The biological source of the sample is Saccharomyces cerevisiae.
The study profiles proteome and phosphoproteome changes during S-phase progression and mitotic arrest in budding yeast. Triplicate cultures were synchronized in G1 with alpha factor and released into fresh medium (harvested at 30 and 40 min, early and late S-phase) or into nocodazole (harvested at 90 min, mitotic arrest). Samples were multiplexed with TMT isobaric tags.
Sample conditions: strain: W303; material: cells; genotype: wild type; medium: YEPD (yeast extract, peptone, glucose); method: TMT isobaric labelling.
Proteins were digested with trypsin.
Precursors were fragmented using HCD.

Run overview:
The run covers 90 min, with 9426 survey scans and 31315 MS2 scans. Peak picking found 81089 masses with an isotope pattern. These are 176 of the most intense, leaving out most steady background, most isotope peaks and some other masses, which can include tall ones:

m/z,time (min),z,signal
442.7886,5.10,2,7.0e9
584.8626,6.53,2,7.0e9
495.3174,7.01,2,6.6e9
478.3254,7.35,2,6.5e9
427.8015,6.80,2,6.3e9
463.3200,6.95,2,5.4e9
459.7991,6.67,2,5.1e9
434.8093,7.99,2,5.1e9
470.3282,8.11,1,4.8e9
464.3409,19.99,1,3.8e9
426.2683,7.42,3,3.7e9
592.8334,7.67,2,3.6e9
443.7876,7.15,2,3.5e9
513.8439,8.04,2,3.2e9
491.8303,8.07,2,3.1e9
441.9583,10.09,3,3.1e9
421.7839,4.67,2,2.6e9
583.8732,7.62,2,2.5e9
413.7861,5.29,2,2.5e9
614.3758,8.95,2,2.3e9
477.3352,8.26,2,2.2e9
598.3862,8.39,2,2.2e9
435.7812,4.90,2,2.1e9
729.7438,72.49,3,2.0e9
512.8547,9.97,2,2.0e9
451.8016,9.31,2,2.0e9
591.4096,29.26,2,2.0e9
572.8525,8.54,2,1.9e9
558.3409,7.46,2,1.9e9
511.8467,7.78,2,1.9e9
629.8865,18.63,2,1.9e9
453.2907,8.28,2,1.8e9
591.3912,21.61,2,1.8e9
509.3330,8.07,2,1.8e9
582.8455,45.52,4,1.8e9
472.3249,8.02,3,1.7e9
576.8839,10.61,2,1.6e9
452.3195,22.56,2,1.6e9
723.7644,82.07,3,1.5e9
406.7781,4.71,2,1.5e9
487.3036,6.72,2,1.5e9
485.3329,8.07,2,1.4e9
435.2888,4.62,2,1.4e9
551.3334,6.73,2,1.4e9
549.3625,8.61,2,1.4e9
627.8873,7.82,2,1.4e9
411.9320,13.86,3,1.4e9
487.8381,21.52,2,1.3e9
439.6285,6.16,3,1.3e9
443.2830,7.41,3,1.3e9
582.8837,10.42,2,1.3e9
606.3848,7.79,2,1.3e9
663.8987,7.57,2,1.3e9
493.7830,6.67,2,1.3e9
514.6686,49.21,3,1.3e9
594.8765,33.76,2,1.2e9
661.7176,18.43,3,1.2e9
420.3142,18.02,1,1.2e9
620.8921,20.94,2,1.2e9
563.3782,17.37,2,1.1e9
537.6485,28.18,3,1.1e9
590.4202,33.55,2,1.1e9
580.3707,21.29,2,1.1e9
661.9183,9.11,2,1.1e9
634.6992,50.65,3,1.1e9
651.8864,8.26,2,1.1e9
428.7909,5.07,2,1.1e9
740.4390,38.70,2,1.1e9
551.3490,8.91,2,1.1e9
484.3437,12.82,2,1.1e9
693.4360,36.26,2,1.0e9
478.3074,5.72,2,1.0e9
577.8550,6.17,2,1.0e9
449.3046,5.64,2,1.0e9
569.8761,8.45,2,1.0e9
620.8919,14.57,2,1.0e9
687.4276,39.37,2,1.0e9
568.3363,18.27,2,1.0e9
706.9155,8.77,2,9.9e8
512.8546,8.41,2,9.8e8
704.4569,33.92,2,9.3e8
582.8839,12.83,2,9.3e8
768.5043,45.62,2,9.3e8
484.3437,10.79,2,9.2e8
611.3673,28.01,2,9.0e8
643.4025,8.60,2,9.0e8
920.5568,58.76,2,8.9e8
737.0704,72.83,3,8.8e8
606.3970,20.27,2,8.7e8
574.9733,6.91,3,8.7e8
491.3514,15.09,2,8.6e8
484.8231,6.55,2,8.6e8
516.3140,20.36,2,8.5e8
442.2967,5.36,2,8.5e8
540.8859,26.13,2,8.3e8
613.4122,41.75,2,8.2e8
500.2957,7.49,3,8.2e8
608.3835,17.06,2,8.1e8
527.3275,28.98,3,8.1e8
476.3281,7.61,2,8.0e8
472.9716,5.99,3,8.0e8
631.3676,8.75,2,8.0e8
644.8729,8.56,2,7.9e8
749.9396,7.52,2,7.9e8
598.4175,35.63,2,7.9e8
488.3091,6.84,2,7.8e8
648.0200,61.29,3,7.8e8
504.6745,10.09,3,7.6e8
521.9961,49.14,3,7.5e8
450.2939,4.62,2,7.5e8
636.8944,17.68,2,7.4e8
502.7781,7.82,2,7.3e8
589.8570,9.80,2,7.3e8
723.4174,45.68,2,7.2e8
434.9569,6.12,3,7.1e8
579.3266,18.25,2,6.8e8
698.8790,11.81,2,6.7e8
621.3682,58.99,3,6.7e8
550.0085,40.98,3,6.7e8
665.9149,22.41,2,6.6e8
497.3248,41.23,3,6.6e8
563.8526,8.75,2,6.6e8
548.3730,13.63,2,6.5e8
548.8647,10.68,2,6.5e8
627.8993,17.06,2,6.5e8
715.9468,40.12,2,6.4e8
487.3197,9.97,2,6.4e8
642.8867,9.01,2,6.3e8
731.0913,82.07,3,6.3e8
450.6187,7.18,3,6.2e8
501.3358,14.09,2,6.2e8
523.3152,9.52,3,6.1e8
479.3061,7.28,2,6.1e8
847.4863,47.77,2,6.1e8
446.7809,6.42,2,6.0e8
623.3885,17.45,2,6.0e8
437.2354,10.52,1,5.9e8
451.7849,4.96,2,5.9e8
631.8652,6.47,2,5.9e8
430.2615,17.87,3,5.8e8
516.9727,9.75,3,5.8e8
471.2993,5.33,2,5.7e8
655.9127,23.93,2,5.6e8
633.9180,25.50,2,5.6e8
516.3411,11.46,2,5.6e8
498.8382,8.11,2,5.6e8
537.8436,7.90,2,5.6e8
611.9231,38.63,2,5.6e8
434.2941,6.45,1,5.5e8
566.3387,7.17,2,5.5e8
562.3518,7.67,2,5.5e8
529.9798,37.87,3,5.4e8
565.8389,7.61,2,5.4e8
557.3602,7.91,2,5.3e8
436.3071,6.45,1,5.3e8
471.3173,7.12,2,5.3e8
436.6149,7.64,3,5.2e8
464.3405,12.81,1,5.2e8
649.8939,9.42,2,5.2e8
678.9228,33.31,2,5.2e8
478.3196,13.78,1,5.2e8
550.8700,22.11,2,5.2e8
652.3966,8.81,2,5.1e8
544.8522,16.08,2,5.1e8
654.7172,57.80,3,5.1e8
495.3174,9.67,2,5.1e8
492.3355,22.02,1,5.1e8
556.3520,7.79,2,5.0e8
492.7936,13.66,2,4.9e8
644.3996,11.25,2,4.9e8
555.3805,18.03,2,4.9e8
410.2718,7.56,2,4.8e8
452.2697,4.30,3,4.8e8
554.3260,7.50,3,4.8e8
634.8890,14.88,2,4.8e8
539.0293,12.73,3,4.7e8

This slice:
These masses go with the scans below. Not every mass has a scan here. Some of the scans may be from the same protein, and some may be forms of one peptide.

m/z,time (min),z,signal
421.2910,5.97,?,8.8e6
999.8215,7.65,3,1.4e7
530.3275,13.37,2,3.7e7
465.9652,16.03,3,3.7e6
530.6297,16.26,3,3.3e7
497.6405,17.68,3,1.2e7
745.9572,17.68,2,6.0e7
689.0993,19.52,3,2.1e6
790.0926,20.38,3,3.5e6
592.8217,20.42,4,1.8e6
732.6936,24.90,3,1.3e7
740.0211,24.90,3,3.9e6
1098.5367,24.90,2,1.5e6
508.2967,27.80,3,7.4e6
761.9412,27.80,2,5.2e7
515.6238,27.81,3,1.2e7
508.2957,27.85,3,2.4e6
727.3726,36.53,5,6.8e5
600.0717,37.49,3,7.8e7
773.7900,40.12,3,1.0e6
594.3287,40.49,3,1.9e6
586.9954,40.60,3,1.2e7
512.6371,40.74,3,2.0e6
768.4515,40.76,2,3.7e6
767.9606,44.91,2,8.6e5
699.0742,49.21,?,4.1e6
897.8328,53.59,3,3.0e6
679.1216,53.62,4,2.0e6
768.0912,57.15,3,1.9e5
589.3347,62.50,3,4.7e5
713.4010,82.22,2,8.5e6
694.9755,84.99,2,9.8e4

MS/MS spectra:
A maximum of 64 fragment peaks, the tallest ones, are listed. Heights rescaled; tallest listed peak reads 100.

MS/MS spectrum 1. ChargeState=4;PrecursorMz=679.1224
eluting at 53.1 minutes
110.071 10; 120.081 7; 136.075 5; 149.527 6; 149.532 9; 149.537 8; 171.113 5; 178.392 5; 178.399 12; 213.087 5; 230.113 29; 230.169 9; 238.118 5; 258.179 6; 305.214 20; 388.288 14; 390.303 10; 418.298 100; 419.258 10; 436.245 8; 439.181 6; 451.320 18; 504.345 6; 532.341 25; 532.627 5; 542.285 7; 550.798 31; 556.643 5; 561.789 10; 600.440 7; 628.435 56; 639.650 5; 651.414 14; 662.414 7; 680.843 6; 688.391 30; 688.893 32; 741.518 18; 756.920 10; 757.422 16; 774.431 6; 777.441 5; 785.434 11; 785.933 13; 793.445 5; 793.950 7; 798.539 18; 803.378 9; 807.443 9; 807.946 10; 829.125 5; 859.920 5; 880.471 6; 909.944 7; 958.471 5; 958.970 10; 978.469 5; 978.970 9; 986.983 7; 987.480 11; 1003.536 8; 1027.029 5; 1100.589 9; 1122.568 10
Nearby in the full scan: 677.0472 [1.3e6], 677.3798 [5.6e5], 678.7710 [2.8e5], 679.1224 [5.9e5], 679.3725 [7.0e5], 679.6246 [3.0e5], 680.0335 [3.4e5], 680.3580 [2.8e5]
Potential peptides:
* [TMTpro]-IPLLGPTLEDHTPPEDK[TMTpro]PN with a sodium ion in place of a proton (+21.982 Da) (unlocalised), 0.90
Source protein: Cytochrome b-c1 complex subunit 10, mitochondrial (QCR10, P37299)
Assigned peaks: 230.113 -> y2 +PN; 662.414 -> y3 +K[TMTpro]; 777.441 -> y4 +D; 1003.536 -> y6 +PE; 1100.589 -> y7 +P; 550.798 -> y7++; 909.944 -> y13++; 958.471 -> y14++ +P; 986.983 -> y15++ +G; 418.298 -> b1 +[TMTpro]-I; 628.435 -> b3 +PL; 741.518 -> b4 +L; 798.539 -> b5 +G; 756.920 -> b11++; 807.443 -> b12++ +T; 213.087 -> y2-NH3; 542.285 -> y7-NH3++; 978.469 -> y15-NH3++; 390.303 -> a1; 600.440 -> a3; 171.113 -> int(LG); 439.181 -> int(PPED); 774.431 -> int(PEDK[TMTpro]); 110.071 -> imm H; 305.214 -> intact tag; 757.422 -> b11++ isotope; 807.946 -> b12++ isotope; 958.970 -> y14++ isotope; 978.970 -> y15-NH3++ isotope; 987.480 -> y15++ isotope

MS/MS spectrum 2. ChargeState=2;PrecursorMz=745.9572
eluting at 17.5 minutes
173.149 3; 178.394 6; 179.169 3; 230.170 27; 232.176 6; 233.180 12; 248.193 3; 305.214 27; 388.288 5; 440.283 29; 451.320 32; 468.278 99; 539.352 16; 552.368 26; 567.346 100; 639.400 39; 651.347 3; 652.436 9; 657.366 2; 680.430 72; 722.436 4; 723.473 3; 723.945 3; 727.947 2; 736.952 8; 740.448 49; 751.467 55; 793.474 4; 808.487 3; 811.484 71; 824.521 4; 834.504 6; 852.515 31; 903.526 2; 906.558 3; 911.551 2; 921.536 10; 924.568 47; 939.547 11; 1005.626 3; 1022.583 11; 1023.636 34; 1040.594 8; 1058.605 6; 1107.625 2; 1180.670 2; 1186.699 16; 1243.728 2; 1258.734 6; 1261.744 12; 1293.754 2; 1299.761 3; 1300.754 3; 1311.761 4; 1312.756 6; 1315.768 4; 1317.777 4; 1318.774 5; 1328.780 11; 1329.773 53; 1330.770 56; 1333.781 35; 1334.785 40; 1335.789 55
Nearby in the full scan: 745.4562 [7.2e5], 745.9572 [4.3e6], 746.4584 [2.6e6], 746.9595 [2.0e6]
Potential peptides:
* [TMTpro]-YVIATSTK[TMTpro], 0.99
Source protein: Large ribosomal subunit protein eL6A (RPL6A, Q02326) (or a close relative)
Assigned peaks: 451.320 -> y1 +K[TMTpro]; 552.368 -> y2 +T; 639.400 -> y3 +S; 740.448 -> y4 +T; 811.484 -> y5 +A; 924.568 -> y6 +I; 1023.636 -> y7 +V; 468.278 -> b1 +[TMTpro]-Y; 567.346 -> b2 +V; 680.430 -> b3 +I; 751.467 -> b4 +A; 852.515 -> b5 +T; 939.547 -> b6 +S; 1040.594 -> b7 +T; 722.436 -> y4-H2O; 793.474 -> y5-H2O; 906.558 -> y6-H2O; 1005.626 -> y7-H2O; 834.504 -> b5-H2O; 921.536 -> b6-H2O; 1022.583 -> b7-H2O; 440.283 -> a1; 539.352 -> a2; 652.436 -> a3; 723.473 -> a4; 824.521 -> a5; 911.551 -> a6; 736.952 -> parent-H2O++; 305.214 -> intact tag

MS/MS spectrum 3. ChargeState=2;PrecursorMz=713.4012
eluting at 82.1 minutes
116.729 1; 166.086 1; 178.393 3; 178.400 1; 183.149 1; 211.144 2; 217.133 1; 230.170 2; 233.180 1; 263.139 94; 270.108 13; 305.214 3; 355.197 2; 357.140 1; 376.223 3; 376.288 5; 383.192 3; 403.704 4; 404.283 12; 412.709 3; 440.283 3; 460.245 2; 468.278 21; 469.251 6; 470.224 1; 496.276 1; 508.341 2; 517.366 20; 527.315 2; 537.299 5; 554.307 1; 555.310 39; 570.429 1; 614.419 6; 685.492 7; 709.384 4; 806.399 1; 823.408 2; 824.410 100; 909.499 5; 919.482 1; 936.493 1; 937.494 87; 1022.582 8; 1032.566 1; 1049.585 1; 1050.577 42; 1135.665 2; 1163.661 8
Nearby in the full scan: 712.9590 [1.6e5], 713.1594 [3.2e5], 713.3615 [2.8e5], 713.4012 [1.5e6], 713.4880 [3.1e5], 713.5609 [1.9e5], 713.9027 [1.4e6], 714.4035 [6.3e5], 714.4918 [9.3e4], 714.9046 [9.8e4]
Potential peptides:
* [TMTpro]-YSPGDLIIPF, 0.99
Source protein: Obg-like ATPase 1 (OLA1, P38219)
Assigned peaks: 166.086 -> y1 +F; 263.139 -> y2 +P; 376.223 -> y3 +I; 468.278 -> b1 +[TMTpro]-Y; 555.310 -> b2 +S; 709.384 -> b4 +PG; 824.410 -> b5 +D; 937.494 -> b6 +L; 1050.577 -> b7 +I; 1163.661 -> b8 +I; 537.299 -> b2-H2O; 806.399 -> b5-H2O; 919.482 -> b6-H2O; 1032.566 -> b7-H2O; 440.283 -> a1; 527.315 -> a2; 909.499 -> a6; 1022.582 -> a7; 1135.665 -> a8; 183.149 -> int(IP-CO); 211.144 -> int(IP); 270.108 -> int(PGD); 357.140 -> int(SPGD); 383.192 -> int(PGDL); 496.276 -> int(PGDLI); 305.214 -> intact tag

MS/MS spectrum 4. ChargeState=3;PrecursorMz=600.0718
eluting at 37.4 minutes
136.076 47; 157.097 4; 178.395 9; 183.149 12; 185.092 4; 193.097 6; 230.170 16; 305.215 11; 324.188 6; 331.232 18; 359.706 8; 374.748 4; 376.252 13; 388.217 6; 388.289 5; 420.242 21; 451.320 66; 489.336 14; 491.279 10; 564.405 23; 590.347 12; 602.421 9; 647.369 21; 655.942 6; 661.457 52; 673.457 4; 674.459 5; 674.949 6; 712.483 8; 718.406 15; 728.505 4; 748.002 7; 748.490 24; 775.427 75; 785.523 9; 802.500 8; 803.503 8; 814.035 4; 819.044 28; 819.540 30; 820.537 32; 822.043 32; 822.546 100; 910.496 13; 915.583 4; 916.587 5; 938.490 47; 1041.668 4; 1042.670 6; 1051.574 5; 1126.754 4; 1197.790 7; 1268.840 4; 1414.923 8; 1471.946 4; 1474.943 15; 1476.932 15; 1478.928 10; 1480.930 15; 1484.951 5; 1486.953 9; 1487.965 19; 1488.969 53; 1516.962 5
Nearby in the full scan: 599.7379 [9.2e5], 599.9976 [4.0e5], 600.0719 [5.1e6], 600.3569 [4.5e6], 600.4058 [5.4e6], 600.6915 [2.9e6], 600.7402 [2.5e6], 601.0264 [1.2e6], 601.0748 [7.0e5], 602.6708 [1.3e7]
Potential peptides:
* [TMTpro]-ALLAEIK[TMTpro]K[TMTpro], 0.50
* [TMTpro]-ALIAEIK[TMTpro]K[TMTpro], 0.40
Leucine and isoleucine cannot be told apart here.
Source protein: Large ribosomal subunit protein eL6A (RPL6A, Q02326) (or a close relative)
Assigned peaks for the first candidate: 451.320 -> y1 +K[TMTpro]; 376.252 -> b1 +[TMTpro]-A; 489.336 -> b2 +L; 602.421 -> b3 +L; 673.457 -> b4 +A; 802.500 -> b5 +E; 915.583 -> b6 +I; 305.215 -> intact tag

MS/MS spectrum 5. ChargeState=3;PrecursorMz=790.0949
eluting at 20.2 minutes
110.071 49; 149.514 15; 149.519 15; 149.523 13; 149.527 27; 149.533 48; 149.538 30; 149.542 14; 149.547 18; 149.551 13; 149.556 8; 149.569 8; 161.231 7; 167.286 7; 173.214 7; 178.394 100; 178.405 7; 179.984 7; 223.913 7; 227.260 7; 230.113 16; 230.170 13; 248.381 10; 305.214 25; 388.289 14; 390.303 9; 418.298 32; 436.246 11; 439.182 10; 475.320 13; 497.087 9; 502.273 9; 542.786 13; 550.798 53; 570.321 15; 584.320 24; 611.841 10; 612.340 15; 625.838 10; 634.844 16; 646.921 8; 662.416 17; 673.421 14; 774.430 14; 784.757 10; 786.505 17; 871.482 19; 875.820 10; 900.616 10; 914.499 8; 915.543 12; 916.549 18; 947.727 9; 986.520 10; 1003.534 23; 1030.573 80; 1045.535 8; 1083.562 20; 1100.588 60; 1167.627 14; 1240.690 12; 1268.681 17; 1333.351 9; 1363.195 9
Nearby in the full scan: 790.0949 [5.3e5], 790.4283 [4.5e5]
Against scan 1, the neutral mass is about 345.20 Da lighter. The peaks in common include that scan's b1, y2, y3, y6, y7 and y7++. Moved by the same mass, divided by the ion's charge: that scan's b11++ to 584.320 (b8++ here), b12++ to 634.844 (b9++ here).
Potential peptides:
* [TMTpro]-LGPTLEDHTPPEDK[TMTpro]PN, 0.99
Source protein: Cytochrome b-c1 complex subunit 10, mitochondrial (QCR10, P37299)
Assigned peaks: 230.113 -> y2 +PN; 662.416 -> y3 +K[TMTpro]; 1003.534 -> y6 +PED; 502.273 -> y6++; 1100.588 -> y7 +P; 550.798 -> y7++; 418.298 -> b1 +[TMTpro]-L; 475.320 -> b2 +G; 673.421 -> b4 +PT; 786.505 -> b5 +L; 915.543 -> b6 +E; 1030.573 -> b7 +D; 1167.627 -> b8 +H; 584.320 -> b8++; 1268.681 -> b9 +T; 634.844 -> b9++; 986.520 -> y6-NH3; 1083.562 -> y7-NH3; 625.838 -> b9-H2O++; 390.303 -> a1; 1240.690 -> a9; 439.182 -> int(PPED); 774.430 -> int(PEDK[TMTpro]); 871.482 -> int(PPEDK[TMTpro]); 110.071 -> imm H; 305.214 -> intact tag

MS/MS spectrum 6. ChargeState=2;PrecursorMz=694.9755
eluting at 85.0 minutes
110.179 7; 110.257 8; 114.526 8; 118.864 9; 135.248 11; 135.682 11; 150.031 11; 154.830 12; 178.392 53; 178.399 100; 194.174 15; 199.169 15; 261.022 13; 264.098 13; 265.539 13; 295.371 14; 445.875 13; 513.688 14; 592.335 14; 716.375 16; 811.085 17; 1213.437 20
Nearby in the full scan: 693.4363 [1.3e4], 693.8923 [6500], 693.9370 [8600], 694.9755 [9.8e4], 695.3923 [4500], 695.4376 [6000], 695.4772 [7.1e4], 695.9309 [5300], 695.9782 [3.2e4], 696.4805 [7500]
Potential peptides: no peptide assigned

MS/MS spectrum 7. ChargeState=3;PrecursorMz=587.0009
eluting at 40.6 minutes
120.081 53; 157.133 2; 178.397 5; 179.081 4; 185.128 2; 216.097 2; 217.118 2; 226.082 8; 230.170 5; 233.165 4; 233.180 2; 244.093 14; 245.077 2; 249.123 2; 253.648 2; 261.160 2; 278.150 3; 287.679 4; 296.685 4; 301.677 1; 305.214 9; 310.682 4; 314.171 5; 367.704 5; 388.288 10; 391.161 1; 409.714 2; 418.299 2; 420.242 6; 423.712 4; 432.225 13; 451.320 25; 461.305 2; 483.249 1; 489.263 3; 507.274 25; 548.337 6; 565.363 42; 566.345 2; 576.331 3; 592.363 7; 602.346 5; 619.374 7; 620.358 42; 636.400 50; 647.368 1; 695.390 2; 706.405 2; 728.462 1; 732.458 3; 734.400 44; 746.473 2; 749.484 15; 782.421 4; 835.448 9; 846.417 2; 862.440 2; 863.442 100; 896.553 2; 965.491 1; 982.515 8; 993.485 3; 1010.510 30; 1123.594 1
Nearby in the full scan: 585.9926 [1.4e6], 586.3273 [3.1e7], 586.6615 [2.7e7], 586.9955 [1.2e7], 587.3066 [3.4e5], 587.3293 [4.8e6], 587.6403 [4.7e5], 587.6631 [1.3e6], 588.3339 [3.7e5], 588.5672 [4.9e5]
Potential peptides:
* [TMTpro]-DSINEFLANK[TMTpro], 0.99
Source protein: Altered inheritance of mitochondria protein 41, mitochondrial (AIM41, Q12032)
Assigned peaks: 451.320 -> y1 +K[TMTpro]; 565.363 -> y2 +N; 636.400 -> y3 +A; 749.484 -> y4 +L; 896.553 -> y5 +F; 420.242 -> b1 +[TMTpro]-D; 507.274 -> b2 +S; 620.358 -> b3 +I; 734.400 -> b4 +N; 863.442 -> b5 +E; 1010.510 -> b6 +F; 1123.594 -> b7 +L; 548.337 -> y2-NH3; 619.374 -> y3-NH3; 732.458 -> y4-NH3; 489.263 -> b2-H2O; 602.346 -> b3-H2O; 846.417 -> b5-NH3; 993.485 -> b6-NH3; 592.363 -> a3; 706.405 -> a4; 835.448 -> a5; 982.515 -> a6; 157.133 -> int(LA-CO); 185.128 -> int(LA); 216.097 -> int(NE-CO); 226.082 -> int(NE-H2O); 233.165 -> int(FL-CO); 244.093 -> int(NE); 261.160 -> int(FL); 391.161 -> int(NEF); 120.081 -> imm F; 305.214 -> intact tag

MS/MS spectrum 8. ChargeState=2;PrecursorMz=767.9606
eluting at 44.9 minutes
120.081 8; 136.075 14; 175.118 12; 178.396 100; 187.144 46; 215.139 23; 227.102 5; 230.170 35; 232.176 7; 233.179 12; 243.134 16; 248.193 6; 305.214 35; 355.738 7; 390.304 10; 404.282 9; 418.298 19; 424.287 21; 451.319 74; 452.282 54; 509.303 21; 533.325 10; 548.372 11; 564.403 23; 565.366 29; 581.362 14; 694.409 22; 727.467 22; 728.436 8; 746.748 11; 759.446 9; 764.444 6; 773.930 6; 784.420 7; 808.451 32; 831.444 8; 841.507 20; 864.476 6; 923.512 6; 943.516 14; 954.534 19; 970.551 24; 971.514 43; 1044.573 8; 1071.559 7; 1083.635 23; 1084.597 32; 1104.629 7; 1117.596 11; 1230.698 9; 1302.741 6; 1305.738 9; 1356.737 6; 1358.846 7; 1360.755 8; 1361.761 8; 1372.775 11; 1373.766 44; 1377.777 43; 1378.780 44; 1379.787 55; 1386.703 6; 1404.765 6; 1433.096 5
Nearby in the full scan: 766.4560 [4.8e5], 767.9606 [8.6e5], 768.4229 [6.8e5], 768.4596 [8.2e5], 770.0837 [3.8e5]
Potential peptides:
* [TMTpro]-FIENYLK[TMTpro], 0.99
Source protein: ATP synthase subunit K, mitochondrial (ATP19, P81451)
Assigned peaks: 451.319 -> y1 +K[TMTpro]; 564.403 -> y2 +L; 727.467 -> y3 +Y; 841.507 -> y4 +N; 970.551 -> y5 +E; 1083.635 -> y6 +I; 452.282 -> b1 +[TMTpro]-F; 565.366 -> b2 +I; 694.409 -> b3 +E; 808.451 -> b4 +N; 971.514 -> b5 +Y; 1084.597 -> b6 +L; 424.287 -> a1; 943.516 -> a5; 759.446 -> parent-NH3++; 120.081 -> imm F; 136.075 -> imm Y; 305.214 -> intact tag

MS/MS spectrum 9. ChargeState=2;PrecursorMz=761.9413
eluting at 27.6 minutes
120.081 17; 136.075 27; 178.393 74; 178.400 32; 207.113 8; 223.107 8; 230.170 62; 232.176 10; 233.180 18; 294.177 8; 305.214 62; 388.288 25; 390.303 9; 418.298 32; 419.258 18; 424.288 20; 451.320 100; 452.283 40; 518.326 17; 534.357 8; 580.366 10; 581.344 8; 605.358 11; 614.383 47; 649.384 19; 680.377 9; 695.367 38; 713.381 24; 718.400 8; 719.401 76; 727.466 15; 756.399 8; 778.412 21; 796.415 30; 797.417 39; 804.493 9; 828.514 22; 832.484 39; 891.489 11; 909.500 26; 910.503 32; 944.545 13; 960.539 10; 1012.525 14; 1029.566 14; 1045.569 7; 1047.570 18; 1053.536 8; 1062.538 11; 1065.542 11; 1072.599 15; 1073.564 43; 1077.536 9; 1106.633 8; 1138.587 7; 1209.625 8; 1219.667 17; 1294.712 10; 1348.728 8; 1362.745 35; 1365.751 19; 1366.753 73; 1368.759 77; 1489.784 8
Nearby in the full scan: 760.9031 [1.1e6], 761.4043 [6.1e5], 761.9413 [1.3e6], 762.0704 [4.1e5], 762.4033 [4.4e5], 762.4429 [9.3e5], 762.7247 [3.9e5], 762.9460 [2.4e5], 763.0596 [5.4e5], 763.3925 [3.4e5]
Potential peptides:
* [TMTpro]-FQDTLYK[TMTpro], 0.95
Source protein: Cytochrome b-c1 complex subunit 10, mitochondrial (QCR10, P37299)
Assigned peaks: 451.320 -> y1 +K[TMTpro]; 614.383 -> y2 +Y; 727.466 -> y3 +L; 828.514 -> y4 +T; 452.283 -> b1 +[TMTpro]-F; 695.367 -> b3 +QD; 796.415 -> b4 +T; 909.500 -> b5 +L; 778.412 -> b4-H2O; 891.489 -> b5-H2O; 424.288 -> a1; 120.081 -> imm F; 136.075 -> imm Y; 305.214 -> intact tag

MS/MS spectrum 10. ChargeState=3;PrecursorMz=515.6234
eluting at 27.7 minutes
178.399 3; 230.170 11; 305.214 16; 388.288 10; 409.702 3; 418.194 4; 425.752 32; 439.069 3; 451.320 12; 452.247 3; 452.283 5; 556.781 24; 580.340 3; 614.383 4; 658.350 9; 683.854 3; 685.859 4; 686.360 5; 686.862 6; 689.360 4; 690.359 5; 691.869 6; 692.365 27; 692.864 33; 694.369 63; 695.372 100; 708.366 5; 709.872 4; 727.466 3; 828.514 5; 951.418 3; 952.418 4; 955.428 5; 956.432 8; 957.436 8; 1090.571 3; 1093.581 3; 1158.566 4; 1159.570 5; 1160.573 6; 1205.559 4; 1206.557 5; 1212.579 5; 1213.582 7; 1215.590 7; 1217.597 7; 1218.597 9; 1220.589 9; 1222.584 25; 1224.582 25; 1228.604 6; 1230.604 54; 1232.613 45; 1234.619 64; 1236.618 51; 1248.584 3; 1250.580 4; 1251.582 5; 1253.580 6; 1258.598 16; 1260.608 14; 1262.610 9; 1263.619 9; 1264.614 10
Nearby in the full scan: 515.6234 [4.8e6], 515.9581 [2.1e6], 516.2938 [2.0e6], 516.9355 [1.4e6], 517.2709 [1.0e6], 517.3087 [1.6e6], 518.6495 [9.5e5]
Potential peptides:
* [TMTpro]-FQDTLYK[TMTpro] + a sodium ion in place of a proton (+21.982 Da) (site open), 0.40
Source protein: Cytochrome b-c1 complex subunit 10, mitochondrial (QCR10, P37299), if the peptide is right
Assigned peaks: 451.320 -> y1 +K[TMTpro]; 614.383 -> y2 +Y; 727.466 -> y3 +L; 828.514 -> y4 +T; 1093.581 -> y6 +QD[Cation:Na]; 452.283 -> b1 +[TMTpro]-F; 580.340 -> b2 +Q; 689.360 -> a3; 305.214 -> intact tag

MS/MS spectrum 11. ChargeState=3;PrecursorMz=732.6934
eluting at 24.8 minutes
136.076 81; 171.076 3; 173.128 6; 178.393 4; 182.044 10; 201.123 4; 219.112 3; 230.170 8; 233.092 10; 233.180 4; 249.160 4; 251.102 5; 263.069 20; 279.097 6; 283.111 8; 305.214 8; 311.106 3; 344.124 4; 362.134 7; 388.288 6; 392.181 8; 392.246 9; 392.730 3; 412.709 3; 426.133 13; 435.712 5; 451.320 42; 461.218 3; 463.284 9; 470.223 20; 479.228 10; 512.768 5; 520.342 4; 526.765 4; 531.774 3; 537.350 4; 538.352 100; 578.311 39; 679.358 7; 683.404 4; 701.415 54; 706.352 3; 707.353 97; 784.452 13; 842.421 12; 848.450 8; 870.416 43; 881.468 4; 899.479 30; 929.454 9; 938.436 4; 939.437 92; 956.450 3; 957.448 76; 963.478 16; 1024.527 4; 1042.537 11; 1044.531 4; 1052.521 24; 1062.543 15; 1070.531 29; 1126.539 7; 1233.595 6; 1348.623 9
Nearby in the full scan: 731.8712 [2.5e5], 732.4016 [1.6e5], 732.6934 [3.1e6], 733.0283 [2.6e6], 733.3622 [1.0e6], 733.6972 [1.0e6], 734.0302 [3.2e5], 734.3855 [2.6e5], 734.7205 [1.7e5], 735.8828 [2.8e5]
Potential peptides:
* [TMTpro]-SADEYSLYDM[Oxidation]YSK[TMTpro], 0.99
Source protein: Altered inheritance of mitochondria protein 41, mitochondrial (AIM41, Q12032)
Assigned peaks: 451.320 -> y1 +K[TMTpro]; 538.352 -> y2 +S; 701.415 -> y3 +Y; 848.450 -> y4 +M[Oxidation]; 963.478 -> y5 +D; 1126.539 -> y6 +Y; 392.246 -> b1 +[TMTpro]-S; 463.284 -> b2 +A; 578.311 -> b3 +D; 707.353 -> b4 +E; 870.416 -> b5 +Y; 957.448 -> b6 +S; 1070.531 -> b7 +L; 1233.595 -> b8 +Y; 1348.623 -> b9 +D; 520.342 -> y2-H2O; 683.404 -> y3-H2O; 784.452 -> y4-CH4SO; 899.479 -> y5-CH4SO; 1062.543 -> y6-CH4SO; 939.437 -> b6-H2O; 1052.521 -> b7-H2O; 679.358 -> a4; 842.421 -> a5; 929.454 -> a6; 1042.537 -> a7; 173.128 -> int(SL-CO); 201.123 -> int(SL); 233.092 -> int(YS-H2O); 251.102 -> int(YS); 263.069 -> int(DM[Oxidation]); 279.097 -> int(YD); 283.111 -> int(M[Oxidation]Y-CO); 311.106 -> int(M[Oxidation]Y); 392.181 -> int(LYD); 426.133 -> int(YDM[Oxidation]); 136.076 -> imm Y; 305.214 -> intact tag

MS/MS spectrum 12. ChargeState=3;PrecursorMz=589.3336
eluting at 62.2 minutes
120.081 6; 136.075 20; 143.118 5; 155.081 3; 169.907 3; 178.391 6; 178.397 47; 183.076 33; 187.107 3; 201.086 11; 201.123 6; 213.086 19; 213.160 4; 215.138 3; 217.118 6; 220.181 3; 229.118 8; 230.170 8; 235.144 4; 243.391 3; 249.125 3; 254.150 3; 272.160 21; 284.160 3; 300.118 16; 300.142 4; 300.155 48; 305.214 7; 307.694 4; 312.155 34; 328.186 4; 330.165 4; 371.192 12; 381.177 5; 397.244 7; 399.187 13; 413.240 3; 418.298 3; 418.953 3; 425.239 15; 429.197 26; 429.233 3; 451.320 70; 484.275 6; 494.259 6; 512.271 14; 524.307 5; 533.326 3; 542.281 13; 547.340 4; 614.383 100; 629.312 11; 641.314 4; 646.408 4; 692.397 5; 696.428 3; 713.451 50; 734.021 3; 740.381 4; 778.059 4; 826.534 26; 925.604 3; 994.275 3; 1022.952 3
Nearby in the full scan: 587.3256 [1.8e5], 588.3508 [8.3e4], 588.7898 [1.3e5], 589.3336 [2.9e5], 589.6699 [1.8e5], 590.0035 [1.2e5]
Potential peptides:
* [Acetyl]-SAVEISPDVLVYK[TMTpro], 0.99
Source protein: Vesicle-associated membrane protein-associated protein SCS2 (SCS2, P40075)
Assigned peaks: 451.320 -> y1 +K[TMTpro]; 614.383 -> y2 +Y; 307.694 -> y2++; 713.451 -> y3 +V; 826.534 -> y4 +L; 925.604 -> y5 +V; 201.086 -> b2 +[Acetyl]-SA; 300.155 -> b3 +V; 429.197 -> b4 +E; 542.281 -> b5 +I; 629.312 -> b6 +S; 696.428 -> y3-NH3; 183.076 -> b2-H2O; 272.160 -> a3; 201.123 -> int(IS); 213.086 -> int(PD); 213.160 -> int(VL); 229.118 -> int(VE); 300.118 -> int(SPD); 312.155 -> int(PDV); 328.186 -> int(DVL); 330.165 -> int(EIS); 399.187 -> int(SPDV); 413.240 -> int(AVEI); 425.239 -> int(PDVL); 429.233 -> int(VEIS); 524.307 -> int(PDVLV); 136.075 -> imm Y; 305.214 -> intact tag

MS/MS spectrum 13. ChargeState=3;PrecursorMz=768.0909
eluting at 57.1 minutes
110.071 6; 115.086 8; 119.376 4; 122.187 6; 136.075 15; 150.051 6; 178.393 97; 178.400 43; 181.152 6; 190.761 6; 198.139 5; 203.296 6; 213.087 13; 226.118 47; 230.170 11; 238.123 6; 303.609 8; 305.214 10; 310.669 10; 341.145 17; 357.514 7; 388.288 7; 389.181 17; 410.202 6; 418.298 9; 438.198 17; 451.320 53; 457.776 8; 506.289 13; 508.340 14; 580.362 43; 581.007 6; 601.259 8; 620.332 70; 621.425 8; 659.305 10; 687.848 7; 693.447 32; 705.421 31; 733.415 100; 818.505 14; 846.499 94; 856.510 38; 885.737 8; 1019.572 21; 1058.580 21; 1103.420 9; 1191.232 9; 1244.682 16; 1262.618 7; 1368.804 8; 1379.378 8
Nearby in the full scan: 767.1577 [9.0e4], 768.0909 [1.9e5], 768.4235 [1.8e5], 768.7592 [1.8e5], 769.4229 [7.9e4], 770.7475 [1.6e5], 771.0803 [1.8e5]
Potential peptides:
* [TMTpro]-SNNLIPDPQYYLEK[TMTpro], 0.99
Source protein: DNA polymerase alpha catalytic subunit A (POL1, P13382)
Assigned peaks: 451.320 -> y1 +K[TMTpro]; 580.362 -> y2 +E; 693.447 -> y3 +L; 856.510 -> y4 +Y; 1019.572 -> y5 +Y; 1244.682 -> y7 +PQ; 506.289 -> b2 +[TMTpro]-SN; 620.332 -> b3 +N; 733.415 -> b4 +L; 846.499 -> b5 +I; 1058.580 -> b7 +PD; 705.421 -> a4; 818.505 -> a5; 213.087 -> int(PD); 226.118 -> int(PQ); 341.145 -> int(DPQ); 389.181 -> int(PQY); 438.198 -> int(PDPQ); 601.259 -> int(PDPQY); 136.075 -> imm Y; 305.214 -> intact tag

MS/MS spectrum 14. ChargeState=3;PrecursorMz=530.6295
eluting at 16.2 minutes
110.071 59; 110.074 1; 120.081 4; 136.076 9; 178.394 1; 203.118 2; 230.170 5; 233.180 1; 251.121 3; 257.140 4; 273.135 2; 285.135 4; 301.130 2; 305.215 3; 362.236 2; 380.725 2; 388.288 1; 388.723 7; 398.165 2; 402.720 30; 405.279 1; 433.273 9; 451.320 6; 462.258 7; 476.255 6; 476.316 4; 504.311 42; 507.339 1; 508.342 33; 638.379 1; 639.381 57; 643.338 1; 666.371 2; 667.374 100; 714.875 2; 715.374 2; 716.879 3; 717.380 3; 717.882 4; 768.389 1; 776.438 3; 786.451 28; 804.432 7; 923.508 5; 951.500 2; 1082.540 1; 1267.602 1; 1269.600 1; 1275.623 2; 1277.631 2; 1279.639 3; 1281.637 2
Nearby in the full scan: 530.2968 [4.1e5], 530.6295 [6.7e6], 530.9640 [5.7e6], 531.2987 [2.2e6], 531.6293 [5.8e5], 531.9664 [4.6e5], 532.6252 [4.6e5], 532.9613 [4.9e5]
Potential peptides:
* [TMTpro]-GAAYHFMGK[TMTpro], 0.99
Source protein: ATP synthase subunit K, mitochondrial (ATP19, P81451)
Assigned peaks: 451.320 -> y1 +K[TMTpro]; 508.342 -> y2 +G; 639.381 -> y3 +M; 786.451 -> y4 +F; 923.508 -> y5 +H; 462.258 -> y5++; 362.236 -> b1 +[TMTpro]-G; 433.273 -> b2 +A; 504.311 -> b3 +A; 667.374 -> b4 +Y; 804.432 -> b5 +H; 402.720 -> b5++; 951.500 -> b6 +F; 476.255 -> b6++; 1082.540 -> b7 +M; 405.279 -> a2; 476.316 -> a3; 776.438 -> a5; 257.140 -> int(HF-CO); 273.135 -> int(YH-CO); 285.135 -> int(HF); 301.130 -> int(YH); 110.071 -> imm H; 120.081 -> imm F; 136.076 -> imm Y; 305.215 -> intact tag

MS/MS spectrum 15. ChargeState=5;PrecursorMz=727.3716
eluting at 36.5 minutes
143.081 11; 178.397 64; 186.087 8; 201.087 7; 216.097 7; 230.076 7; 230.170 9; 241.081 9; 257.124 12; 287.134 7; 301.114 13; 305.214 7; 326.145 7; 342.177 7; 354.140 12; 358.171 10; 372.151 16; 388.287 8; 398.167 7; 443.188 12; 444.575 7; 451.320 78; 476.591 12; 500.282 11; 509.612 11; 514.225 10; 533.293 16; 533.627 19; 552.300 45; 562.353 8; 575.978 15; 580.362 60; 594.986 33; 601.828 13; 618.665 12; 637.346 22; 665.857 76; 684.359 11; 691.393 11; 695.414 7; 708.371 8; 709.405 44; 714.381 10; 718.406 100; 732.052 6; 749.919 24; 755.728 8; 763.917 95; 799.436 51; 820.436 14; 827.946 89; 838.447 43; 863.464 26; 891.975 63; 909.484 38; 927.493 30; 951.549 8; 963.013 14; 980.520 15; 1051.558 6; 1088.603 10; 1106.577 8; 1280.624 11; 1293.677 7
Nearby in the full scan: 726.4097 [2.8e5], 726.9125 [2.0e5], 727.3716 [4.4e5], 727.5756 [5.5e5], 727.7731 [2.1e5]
Potential peptides:
* [TMTpro]-EILSGFHNAGPVAGAGAASGAAAAGGDAAAEEEK[TMTpro], 0.99
Source protein: Large ribosomal subunit protein P1B (RPP1B, P10622)
Assigned peaks: 451.320 -> y1 +K[TMTpro]; 580.362 -> y2 +E; 709.405 -> y3 +E; 838.447 -> y4 +E; 909.484 -> y5 +A; 980.520 -> y6 +A; 1051.558 -> y7 +A; 1280.624 -> y10 +GGD; 951.549 -> b6; 1088.603 -> b7 +H; 601.828 -> b8++ +N; 637.346 -> b9++ +A; 665.857 -> b10++ +G; 714.381 -> b11++ +P; 763.917 -> b12++ +V; 799.436 -> b13++ +A; 827.946 -> b14++ +G; 863.464 -> b15++ +A; 891.975 -> b16++ +G; 927.493 -> b17++ +A; 963.013 -> b18++ +A; 562.353 -> y2-H2O; 691.393 -> y3-H2O; 820.436 -> y4-H2O; 143.081 -> int(AA); 186.087 -> int(NA); 201.087 -> int(AE); 216.097 -> int(ASG); 230.076 -> int(GGD); 257.124 -> int(AGAG); 287.134 -> int(GAAS); 301.114 -> int(AGGD); 305.214 -> intact tag

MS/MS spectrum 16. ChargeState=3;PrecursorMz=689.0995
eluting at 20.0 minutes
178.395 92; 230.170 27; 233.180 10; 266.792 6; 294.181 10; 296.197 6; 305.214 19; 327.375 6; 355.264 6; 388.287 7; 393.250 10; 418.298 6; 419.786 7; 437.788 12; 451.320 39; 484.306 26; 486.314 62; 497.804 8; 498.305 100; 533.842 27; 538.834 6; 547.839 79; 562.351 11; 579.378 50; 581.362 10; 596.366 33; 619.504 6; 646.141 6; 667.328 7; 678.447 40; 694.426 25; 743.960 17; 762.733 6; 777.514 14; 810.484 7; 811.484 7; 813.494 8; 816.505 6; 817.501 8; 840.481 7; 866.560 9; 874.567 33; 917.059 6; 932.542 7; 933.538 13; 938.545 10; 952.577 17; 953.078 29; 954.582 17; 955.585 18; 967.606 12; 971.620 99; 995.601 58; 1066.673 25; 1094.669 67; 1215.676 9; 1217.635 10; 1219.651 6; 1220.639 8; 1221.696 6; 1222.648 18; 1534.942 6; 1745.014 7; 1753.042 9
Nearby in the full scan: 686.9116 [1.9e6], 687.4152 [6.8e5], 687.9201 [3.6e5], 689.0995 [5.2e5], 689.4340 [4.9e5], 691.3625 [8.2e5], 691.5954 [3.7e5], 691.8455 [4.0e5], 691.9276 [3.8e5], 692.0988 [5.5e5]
Potential peptides:
* [TMTpro]-K[TMTpro]EEVPPVVQK[TMTpro], 0.99
Source protein: Vesicle-associated membrane protein-associated protein SCS2 (SCS2, P40075)
Assigned peaks: 451.320 -> y1 +K[TMTpro]; 579.378 -> y2 +Q; 678.447 -> y3 +V; 777.514 -> y4 +V; 874.567 -> y5 +P; 437.788 -> y5++; 971.620 -> y6 +P; 486.314 -> y6++; 866.560 -> b2 +[TMTpro]-K[TMTpro]E; 995.601 -> b3 +E; 498.305 -> b3++; 1094.669 -> b4 +V; 547.839 -> b4++; 596.366 -> b5++ +P; 694.426 -> b7++ +PV; 743.960 -> b8++ +V; 562.351 -> y2-NH3; 538.834 -> b4-H2O++; 967.606 -> a3; 1066.673 -> a4; 294.181 -> int(VPP); 296.197 -> int(PVV); 393.250 -> int(VPPV); 305.214 -> intact tag

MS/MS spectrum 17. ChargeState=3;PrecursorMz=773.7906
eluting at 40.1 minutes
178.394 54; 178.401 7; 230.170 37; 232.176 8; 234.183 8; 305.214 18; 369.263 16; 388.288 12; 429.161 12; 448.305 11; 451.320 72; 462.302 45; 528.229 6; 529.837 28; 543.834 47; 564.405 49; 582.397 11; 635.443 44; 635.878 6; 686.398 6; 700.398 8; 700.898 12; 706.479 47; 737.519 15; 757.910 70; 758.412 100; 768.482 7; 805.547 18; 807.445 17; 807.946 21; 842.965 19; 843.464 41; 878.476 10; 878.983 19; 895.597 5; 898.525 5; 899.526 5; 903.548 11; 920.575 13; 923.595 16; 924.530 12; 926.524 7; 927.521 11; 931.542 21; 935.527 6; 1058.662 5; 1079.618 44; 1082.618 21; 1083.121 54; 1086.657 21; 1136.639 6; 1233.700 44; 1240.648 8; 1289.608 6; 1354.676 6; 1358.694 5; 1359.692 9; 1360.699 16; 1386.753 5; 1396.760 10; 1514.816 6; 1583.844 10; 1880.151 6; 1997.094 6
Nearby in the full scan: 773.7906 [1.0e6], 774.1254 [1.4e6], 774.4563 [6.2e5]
Potential peptides:
* [TMTpro]-K[TMTpro]WYPSEDVAALK[TMTpro], 0.99
Source protein: Large ribosomal subunit protein eL6A (RPL6A, Q02326)
Assigned peaks: 451.320 -> y1 +K[TMTpro]; 564.405 -> y2 +L; 635.443 -> y3 +A; 706.479 -> y4 +A; 805.547 -> y5 +V; 920.575 -> y6 +D; 1136.639 -> y8 +SE; 1233.700 -> y9 +P; 1396.760 -> y10 +Y; 737.519 -> b1 +[TMTpro]-K[TMTpro]; 369.263 -> b1++; 923.595 -> b2 +W; 462.302 -> b2++; 1086.657 -> b3 +Y; 543.834 -> b3++; 635.878 -> b5++ +PS; 700.398 -> b6++ +E; 1514.816 -> b7 +D; 757.910 -> b7++; 807.445 -> b8++ +V; 842.965 -> b9++ +A; 878.476 -> b10++ +A; 903.548 -> y6-NH3; 895.597 -> a2; 1058.662 -> a3; 429.161 -> int(PSED); 528.229 -> int(PSEDV); 305.214 -> intact tag; 700.898 -> b6++ isotope; 758.412 -> b7++ isotope; 807.946 -> b8++ isotope; 878.983 -> b10++ isotope

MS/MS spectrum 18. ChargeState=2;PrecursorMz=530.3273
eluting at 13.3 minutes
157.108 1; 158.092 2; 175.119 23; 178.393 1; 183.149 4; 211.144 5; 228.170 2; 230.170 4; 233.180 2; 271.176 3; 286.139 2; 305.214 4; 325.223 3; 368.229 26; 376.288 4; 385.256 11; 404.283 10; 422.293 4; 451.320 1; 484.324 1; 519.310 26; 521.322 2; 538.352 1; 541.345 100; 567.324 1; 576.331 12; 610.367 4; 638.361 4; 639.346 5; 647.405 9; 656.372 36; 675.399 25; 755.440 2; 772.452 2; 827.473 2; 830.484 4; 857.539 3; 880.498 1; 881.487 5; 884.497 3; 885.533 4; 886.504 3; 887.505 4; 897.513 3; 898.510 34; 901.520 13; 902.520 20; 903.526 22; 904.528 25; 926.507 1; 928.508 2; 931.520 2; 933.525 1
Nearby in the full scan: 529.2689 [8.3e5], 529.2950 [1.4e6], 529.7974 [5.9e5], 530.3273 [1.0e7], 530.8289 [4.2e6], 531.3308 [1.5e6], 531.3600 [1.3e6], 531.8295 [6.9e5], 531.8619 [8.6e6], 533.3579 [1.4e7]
Potential peptides:
* [TMTpro]-VN[Deamidated]GVPLR, 0.99
Source protein: Large ribosomal subunit protein eL6A (RPL6A, Q02326) (or a close relative)
Assigned peaks: 175.119 -> y1 +R; 385.256 -> y3 +PL; 484.324 -> y4 +V; 541.345 -> y5 +G; 271.176 -> y5++; 656.372 -> y6 +N[Deamidated]; 404.283 -> b1 +[TMTpro]-V; 519.310 -> b2 +N[Deamidated]; 576.331 -> b3 +G; 675.399 -> b4 +V; 772.452 -> b5 +P; 885.533 -> b6 +L; 157.108 -> y1-H2O; 158.092 -> y1-NH3; 368.229 -> y3-NH3; 639.346 -> y6-NH3; 376.288 -> a1; 647.405 -> a4; 857.539 -> a6; 521.322 -> parent-H2O++; 183.149 -> int(PL-CO); 211.144 -> int(PL); 305.214 -> intact tag

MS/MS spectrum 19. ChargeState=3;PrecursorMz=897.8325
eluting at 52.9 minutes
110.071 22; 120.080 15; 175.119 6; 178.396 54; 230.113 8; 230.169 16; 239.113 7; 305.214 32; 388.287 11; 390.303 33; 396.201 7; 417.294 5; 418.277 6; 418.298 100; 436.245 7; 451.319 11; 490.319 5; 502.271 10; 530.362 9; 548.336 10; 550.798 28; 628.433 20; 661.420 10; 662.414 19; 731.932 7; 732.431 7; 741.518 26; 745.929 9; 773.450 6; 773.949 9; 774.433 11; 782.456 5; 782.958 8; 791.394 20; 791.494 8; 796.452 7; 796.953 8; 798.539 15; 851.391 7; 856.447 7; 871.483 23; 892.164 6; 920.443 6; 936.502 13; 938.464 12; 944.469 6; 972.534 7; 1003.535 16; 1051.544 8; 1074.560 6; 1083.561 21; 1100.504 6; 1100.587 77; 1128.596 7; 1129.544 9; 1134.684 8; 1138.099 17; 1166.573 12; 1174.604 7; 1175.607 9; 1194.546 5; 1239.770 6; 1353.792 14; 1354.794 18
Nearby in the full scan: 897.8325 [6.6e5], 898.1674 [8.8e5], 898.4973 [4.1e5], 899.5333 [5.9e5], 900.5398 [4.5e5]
Against scan 1, this peptide measures about 21.98 Da lighter. Recurring here: scan 1's b3, b4, b5, y2, y3, y6, y7 and y7++. Shifted by that mass, divided by the ion's charge: that scan's b11++ to 745.929, b12++ to 796.452.
Potential peptides:
* [TMTpro]-IPLLGPTLEDHTPPEDK[TMTpro]PN, 0.99
Source protein: Cytochrome b-c1 complex subunit 10, mitochondrial (QCR10, P37299)
Assigned peaks: 230.113 -> y2 +PN; 662.414 -> y3 +K[TMTpro]; 1003.535 -> y6 +PED; 502.271 -> y6++; 1100.587 -> y7 +P; 550.798 -> y7++; 418.298 -> b1 +[TMTpro]-I; 628.433 -> b3 +PL; 741.518 -> b4 +L; 798.539 -> b5 +G; 1353.792 -> b10; 745.929 -> b11++ +H; 796.452 -> b12++ +T; 1083.561 -> y7-NH3; 938.464 -> y14-H2O++; 1128.596 -> y18-H2O++; 390.303 -> a1; 239.113 -> int(HT); 530.362 -> int(K[TMTpro]P); 548.336 -> int(DK[TMTpro]); 774.433 -> int(PEDK[TMTpro]); 871.483 -> int(PPEDK[TMTpro]); 110.071 -> imm H; 305.214 -> intact tag; 796.953 -> b12++ isotope; 1354.794 -> b10 isotope

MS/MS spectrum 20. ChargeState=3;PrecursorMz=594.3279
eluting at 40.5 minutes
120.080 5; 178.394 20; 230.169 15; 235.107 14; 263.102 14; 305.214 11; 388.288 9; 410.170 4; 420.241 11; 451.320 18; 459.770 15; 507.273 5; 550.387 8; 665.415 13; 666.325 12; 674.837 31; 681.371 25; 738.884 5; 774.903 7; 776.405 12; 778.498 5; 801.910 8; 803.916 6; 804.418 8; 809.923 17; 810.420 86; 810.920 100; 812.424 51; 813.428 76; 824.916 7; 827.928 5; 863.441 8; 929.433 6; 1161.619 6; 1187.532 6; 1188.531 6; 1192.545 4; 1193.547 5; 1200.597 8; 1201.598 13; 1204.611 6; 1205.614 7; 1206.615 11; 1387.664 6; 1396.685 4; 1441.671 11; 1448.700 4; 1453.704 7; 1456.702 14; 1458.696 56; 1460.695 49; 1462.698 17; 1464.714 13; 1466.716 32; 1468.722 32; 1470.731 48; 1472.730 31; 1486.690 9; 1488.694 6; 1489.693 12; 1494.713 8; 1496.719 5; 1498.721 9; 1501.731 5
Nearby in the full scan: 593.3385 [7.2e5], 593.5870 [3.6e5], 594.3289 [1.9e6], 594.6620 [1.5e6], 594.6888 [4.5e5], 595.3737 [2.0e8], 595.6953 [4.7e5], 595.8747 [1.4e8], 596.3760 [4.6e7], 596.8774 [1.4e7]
Potential peptides: no peptide assigned

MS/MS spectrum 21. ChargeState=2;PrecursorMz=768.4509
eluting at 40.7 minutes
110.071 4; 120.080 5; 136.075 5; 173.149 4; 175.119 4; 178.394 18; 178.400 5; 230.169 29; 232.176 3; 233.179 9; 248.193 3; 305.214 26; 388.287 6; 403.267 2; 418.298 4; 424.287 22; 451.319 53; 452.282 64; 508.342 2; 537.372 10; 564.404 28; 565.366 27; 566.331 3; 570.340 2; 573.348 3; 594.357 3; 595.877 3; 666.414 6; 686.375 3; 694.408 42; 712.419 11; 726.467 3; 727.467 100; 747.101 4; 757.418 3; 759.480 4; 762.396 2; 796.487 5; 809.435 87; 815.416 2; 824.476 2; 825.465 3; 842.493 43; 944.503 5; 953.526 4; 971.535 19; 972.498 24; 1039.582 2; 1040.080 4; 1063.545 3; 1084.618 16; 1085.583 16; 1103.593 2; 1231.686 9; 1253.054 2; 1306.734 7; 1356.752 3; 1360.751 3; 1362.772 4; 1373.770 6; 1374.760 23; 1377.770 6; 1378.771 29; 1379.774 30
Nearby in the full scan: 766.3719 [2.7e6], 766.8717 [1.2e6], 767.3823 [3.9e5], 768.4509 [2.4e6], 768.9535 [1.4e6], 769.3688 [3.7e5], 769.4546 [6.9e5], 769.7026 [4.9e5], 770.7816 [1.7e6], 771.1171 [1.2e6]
Relative to scan 8, the neutral mass is about 0.98 Da heavier. The peaks in common include that scan's b1, b2, b3, y1, y2 and y3. Shifted by that mass: scan 8's b4 to 809.435, b5 to 972.498, b6 to 1085.583, y4 to 842.493, y5 to 971.535.
Potential peptides:
* [TMTpro]-FIEN[Deamidated]YLK[TMTpro], 0.99
Source protein: ATP synthase subunit K, mitochondrial (ATP19, P81451)
Assigned peaks: 451.319 -> y1 +K[TMTpro]; 564.404 -> y2 +L; 727.467 -> y3 +Y; 842.493 -> y4 +N[Deamidated]; 971.535 -> y5 +E; 1084.618 -> y6 +I; 452.282 -> b1 +[TMTpro]-F; 565.366 -> b2 +I; 694.408 -> b3 +E; 809.435 -> b4 +N[Deamidated]; 972.498 -> b5 +Y; 1085.583 -> b6 +L; 825.465 -> y4-NH3; 953.526 -> y5-H2O; 424.287 -> a1; 537.372 -> a2; 666.414 -> a3; 944.503 -> a5; 120.080 -> imm F; 136.075 -> imm Y; 305.214 -> intact tag

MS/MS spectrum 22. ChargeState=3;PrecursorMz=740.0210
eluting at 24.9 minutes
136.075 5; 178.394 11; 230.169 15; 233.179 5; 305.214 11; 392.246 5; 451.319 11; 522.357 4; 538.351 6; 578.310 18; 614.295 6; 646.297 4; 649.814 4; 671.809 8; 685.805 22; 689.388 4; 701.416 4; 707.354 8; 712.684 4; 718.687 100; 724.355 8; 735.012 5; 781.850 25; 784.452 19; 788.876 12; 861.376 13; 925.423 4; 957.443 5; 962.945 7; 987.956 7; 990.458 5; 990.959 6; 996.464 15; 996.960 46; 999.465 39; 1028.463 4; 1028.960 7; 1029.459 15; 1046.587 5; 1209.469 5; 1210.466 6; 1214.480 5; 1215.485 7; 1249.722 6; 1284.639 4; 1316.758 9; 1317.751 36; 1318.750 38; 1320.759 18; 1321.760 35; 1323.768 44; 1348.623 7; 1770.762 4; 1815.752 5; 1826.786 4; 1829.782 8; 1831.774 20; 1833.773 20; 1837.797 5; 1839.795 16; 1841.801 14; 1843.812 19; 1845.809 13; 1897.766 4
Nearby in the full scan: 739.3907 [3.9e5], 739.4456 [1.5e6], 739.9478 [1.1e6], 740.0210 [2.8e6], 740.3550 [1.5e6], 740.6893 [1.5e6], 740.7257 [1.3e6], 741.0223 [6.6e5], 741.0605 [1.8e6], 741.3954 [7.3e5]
Potential peptides:
* [TMTpro]-SADEYSLYDM[Oxidation]YSK[TMTpro] with a sodium ion in place of a proton (+21.982 Da) (unlocalised), 0.40
Source protein: Altered inheritance of mitochondria protein 41, mitochondrial (AIM41, Q12032), if the peptide is right
Assigned peaks: 451.319 -> y1 +K[TMTpro]; 538.351 -> y2 +S; 701.416 -> y3 +Y; 1348.623 -> y8; 1826.786 -> y12; 392.246 -> b1 +[TMTpro]-S; 578.310 -> b3 +AD; 707.354 -> b4 +E; 957.443 -> b6 +YS; 784.452 -> y4-CH4SO; 1284.639 -> y8-CH4SO; 718.687 -> parent-CH4SO+++; 136.075 -> imm Y; 305.214 -> intact tag

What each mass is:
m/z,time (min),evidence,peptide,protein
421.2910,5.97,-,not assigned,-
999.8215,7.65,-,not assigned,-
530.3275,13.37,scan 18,[TMTpro]-VN[Deamidated]GVPLR,RPL6A (or a close relative)
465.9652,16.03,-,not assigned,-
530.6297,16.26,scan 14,[TMTpro]-GAAYHFMGK[TMTpro],ATP19
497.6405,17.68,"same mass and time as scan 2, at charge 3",[TMTpro]-YVIATSTK[TMTpro],RPL6A (or a close relative)
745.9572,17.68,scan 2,[TMTpro]-YVIATSTK[TMTpro],RPL6A (or a close relative)
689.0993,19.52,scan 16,[TMTpro]-K[TMTpro]EEVPPVVQK[TMTpro],SCS2
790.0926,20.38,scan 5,[TMTpro]-LGPTLEDHTPPEDK[TMTpro]PN,QCR10
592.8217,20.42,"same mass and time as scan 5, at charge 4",[TMTpro]-LGPTLEDHTPPEDK[TMTpro]PN,QCR10
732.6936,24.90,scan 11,[TMTpro]-SADEYSLYDM[Oxidation]YSK[TMTpro],AIM41
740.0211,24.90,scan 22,[TMTpro]-SADEYSLYDM[Oxidation]YSK[TMTpro] with a sodium ion in place of a proton (+21.982 Da) (unlocalised) (only a guess),"AIM41, if the peptide is right"
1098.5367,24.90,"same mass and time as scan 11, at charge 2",[TMTpro]-SADEYSLYDM[Oxidation]YSK[TMTpro],AIM41
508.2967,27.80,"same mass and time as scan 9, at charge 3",[TMTpro]-FQDTLYK[TMTpro],QCR10
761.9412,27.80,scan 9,[TMTpro]-FQDTLYK[TMTpro],QCR10
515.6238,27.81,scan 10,[TMTpro]-FQDTLYK[TMTpro] with a sodium ion in place of a proton (+21.982 Da) (unlocalised) (only a guess),"QCR10, if the peptide is right"
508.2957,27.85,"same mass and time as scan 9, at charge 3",[TMTpro]-FQDTLYK[TMTpro],QCR10
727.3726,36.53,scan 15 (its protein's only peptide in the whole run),[TMTpro]-EILSGFHNAGPVAGAGAASGAAAAGGDAAAEEEK[TMTpro],RPP1B (rests on one peptide)
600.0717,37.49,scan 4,[TMTpro]-ALLAEIK[TMTpro]K[TMTpro] (I or L uncertain),RPL6A (or a close relative)
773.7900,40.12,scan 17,[TMTpro]-K[TMTpro]WYPSEDVAALK[TMTpro],RPL6A
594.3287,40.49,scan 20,not assigned,-
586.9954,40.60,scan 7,[TMTpro]-DSINEFLANK[TMTpro],AIM41
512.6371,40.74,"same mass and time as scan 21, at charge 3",[TMTpro]-FIEN[Deamidated]YLK[TMTpro],ATP19
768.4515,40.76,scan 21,[TMTpro]-FIEN[Deamidated]YLK[TMTpro],ATP19
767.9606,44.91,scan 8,[TMTpro]-FIENYLK[TMTpro],ATP19
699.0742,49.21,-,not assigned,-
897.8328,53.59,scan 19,[TMTpro]-IPLLGPTLEDHTPPEDK[TMTpro]PN,QCR10
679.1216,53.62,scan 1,[TMTpro]-IPLLGPTLEDHTPPEDK[TMTpro]PN with a sodium ion in place of a proton (+21.982 Da); the site is not settled,QCR10
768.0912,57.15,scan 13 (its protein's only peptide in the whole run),[TMTpro]-SNNLIPDPQYYLEK[TMTpro],POL1 (rests on one peptide)
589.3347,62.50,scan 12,[Acetyl]-SAVEISPDVLVYK[TMTpro],SCS2
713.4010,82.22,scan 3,[TMTpro]-YSPGDLIIPF,OLA1
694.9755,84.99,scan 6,not assigned,-

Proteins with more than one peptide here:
- Scans 1, 5, 9 and 19: 3 peptides of Cytochrome b-c1 complex subunit 10, mitochondrial (QCR10, P37299). These scans cover residues 51-57 and 59-77 of its 77 residues. Scan 10 may belong here too.
- Scans 2, 4, 17 and 18: 4 peptides of Large ribosomal subunit protein eL6A (RPL6A, Q02326). These scans cover residues 8-19, 71-77, 83-90 and 144-151 of its 176 residues. 3 of the peptides could also come from a close relative.
- Scans 7 and 11: 2 peptides of Altered inheritance of mitochondria protein 41, mitochondrial (AIM41, Q12032). These scans cover residues 69-81 and 88-97 of its 185 residues. Scan 22 may belong here too.
- Scans 8, 14 and 21: 2 peptides of ATP synthase subunit K, mitochondrial (ATP19, P81451). These scans cover residues 2-10 and 54-60 of its 68 residues.
- Scans 12 and 16: 2 peptides of Vesicle-associated membrane protein-associated protein SCS2 (SCS2, P40075). These scans cover residues 2-14 and 181-190 of its 244 residues.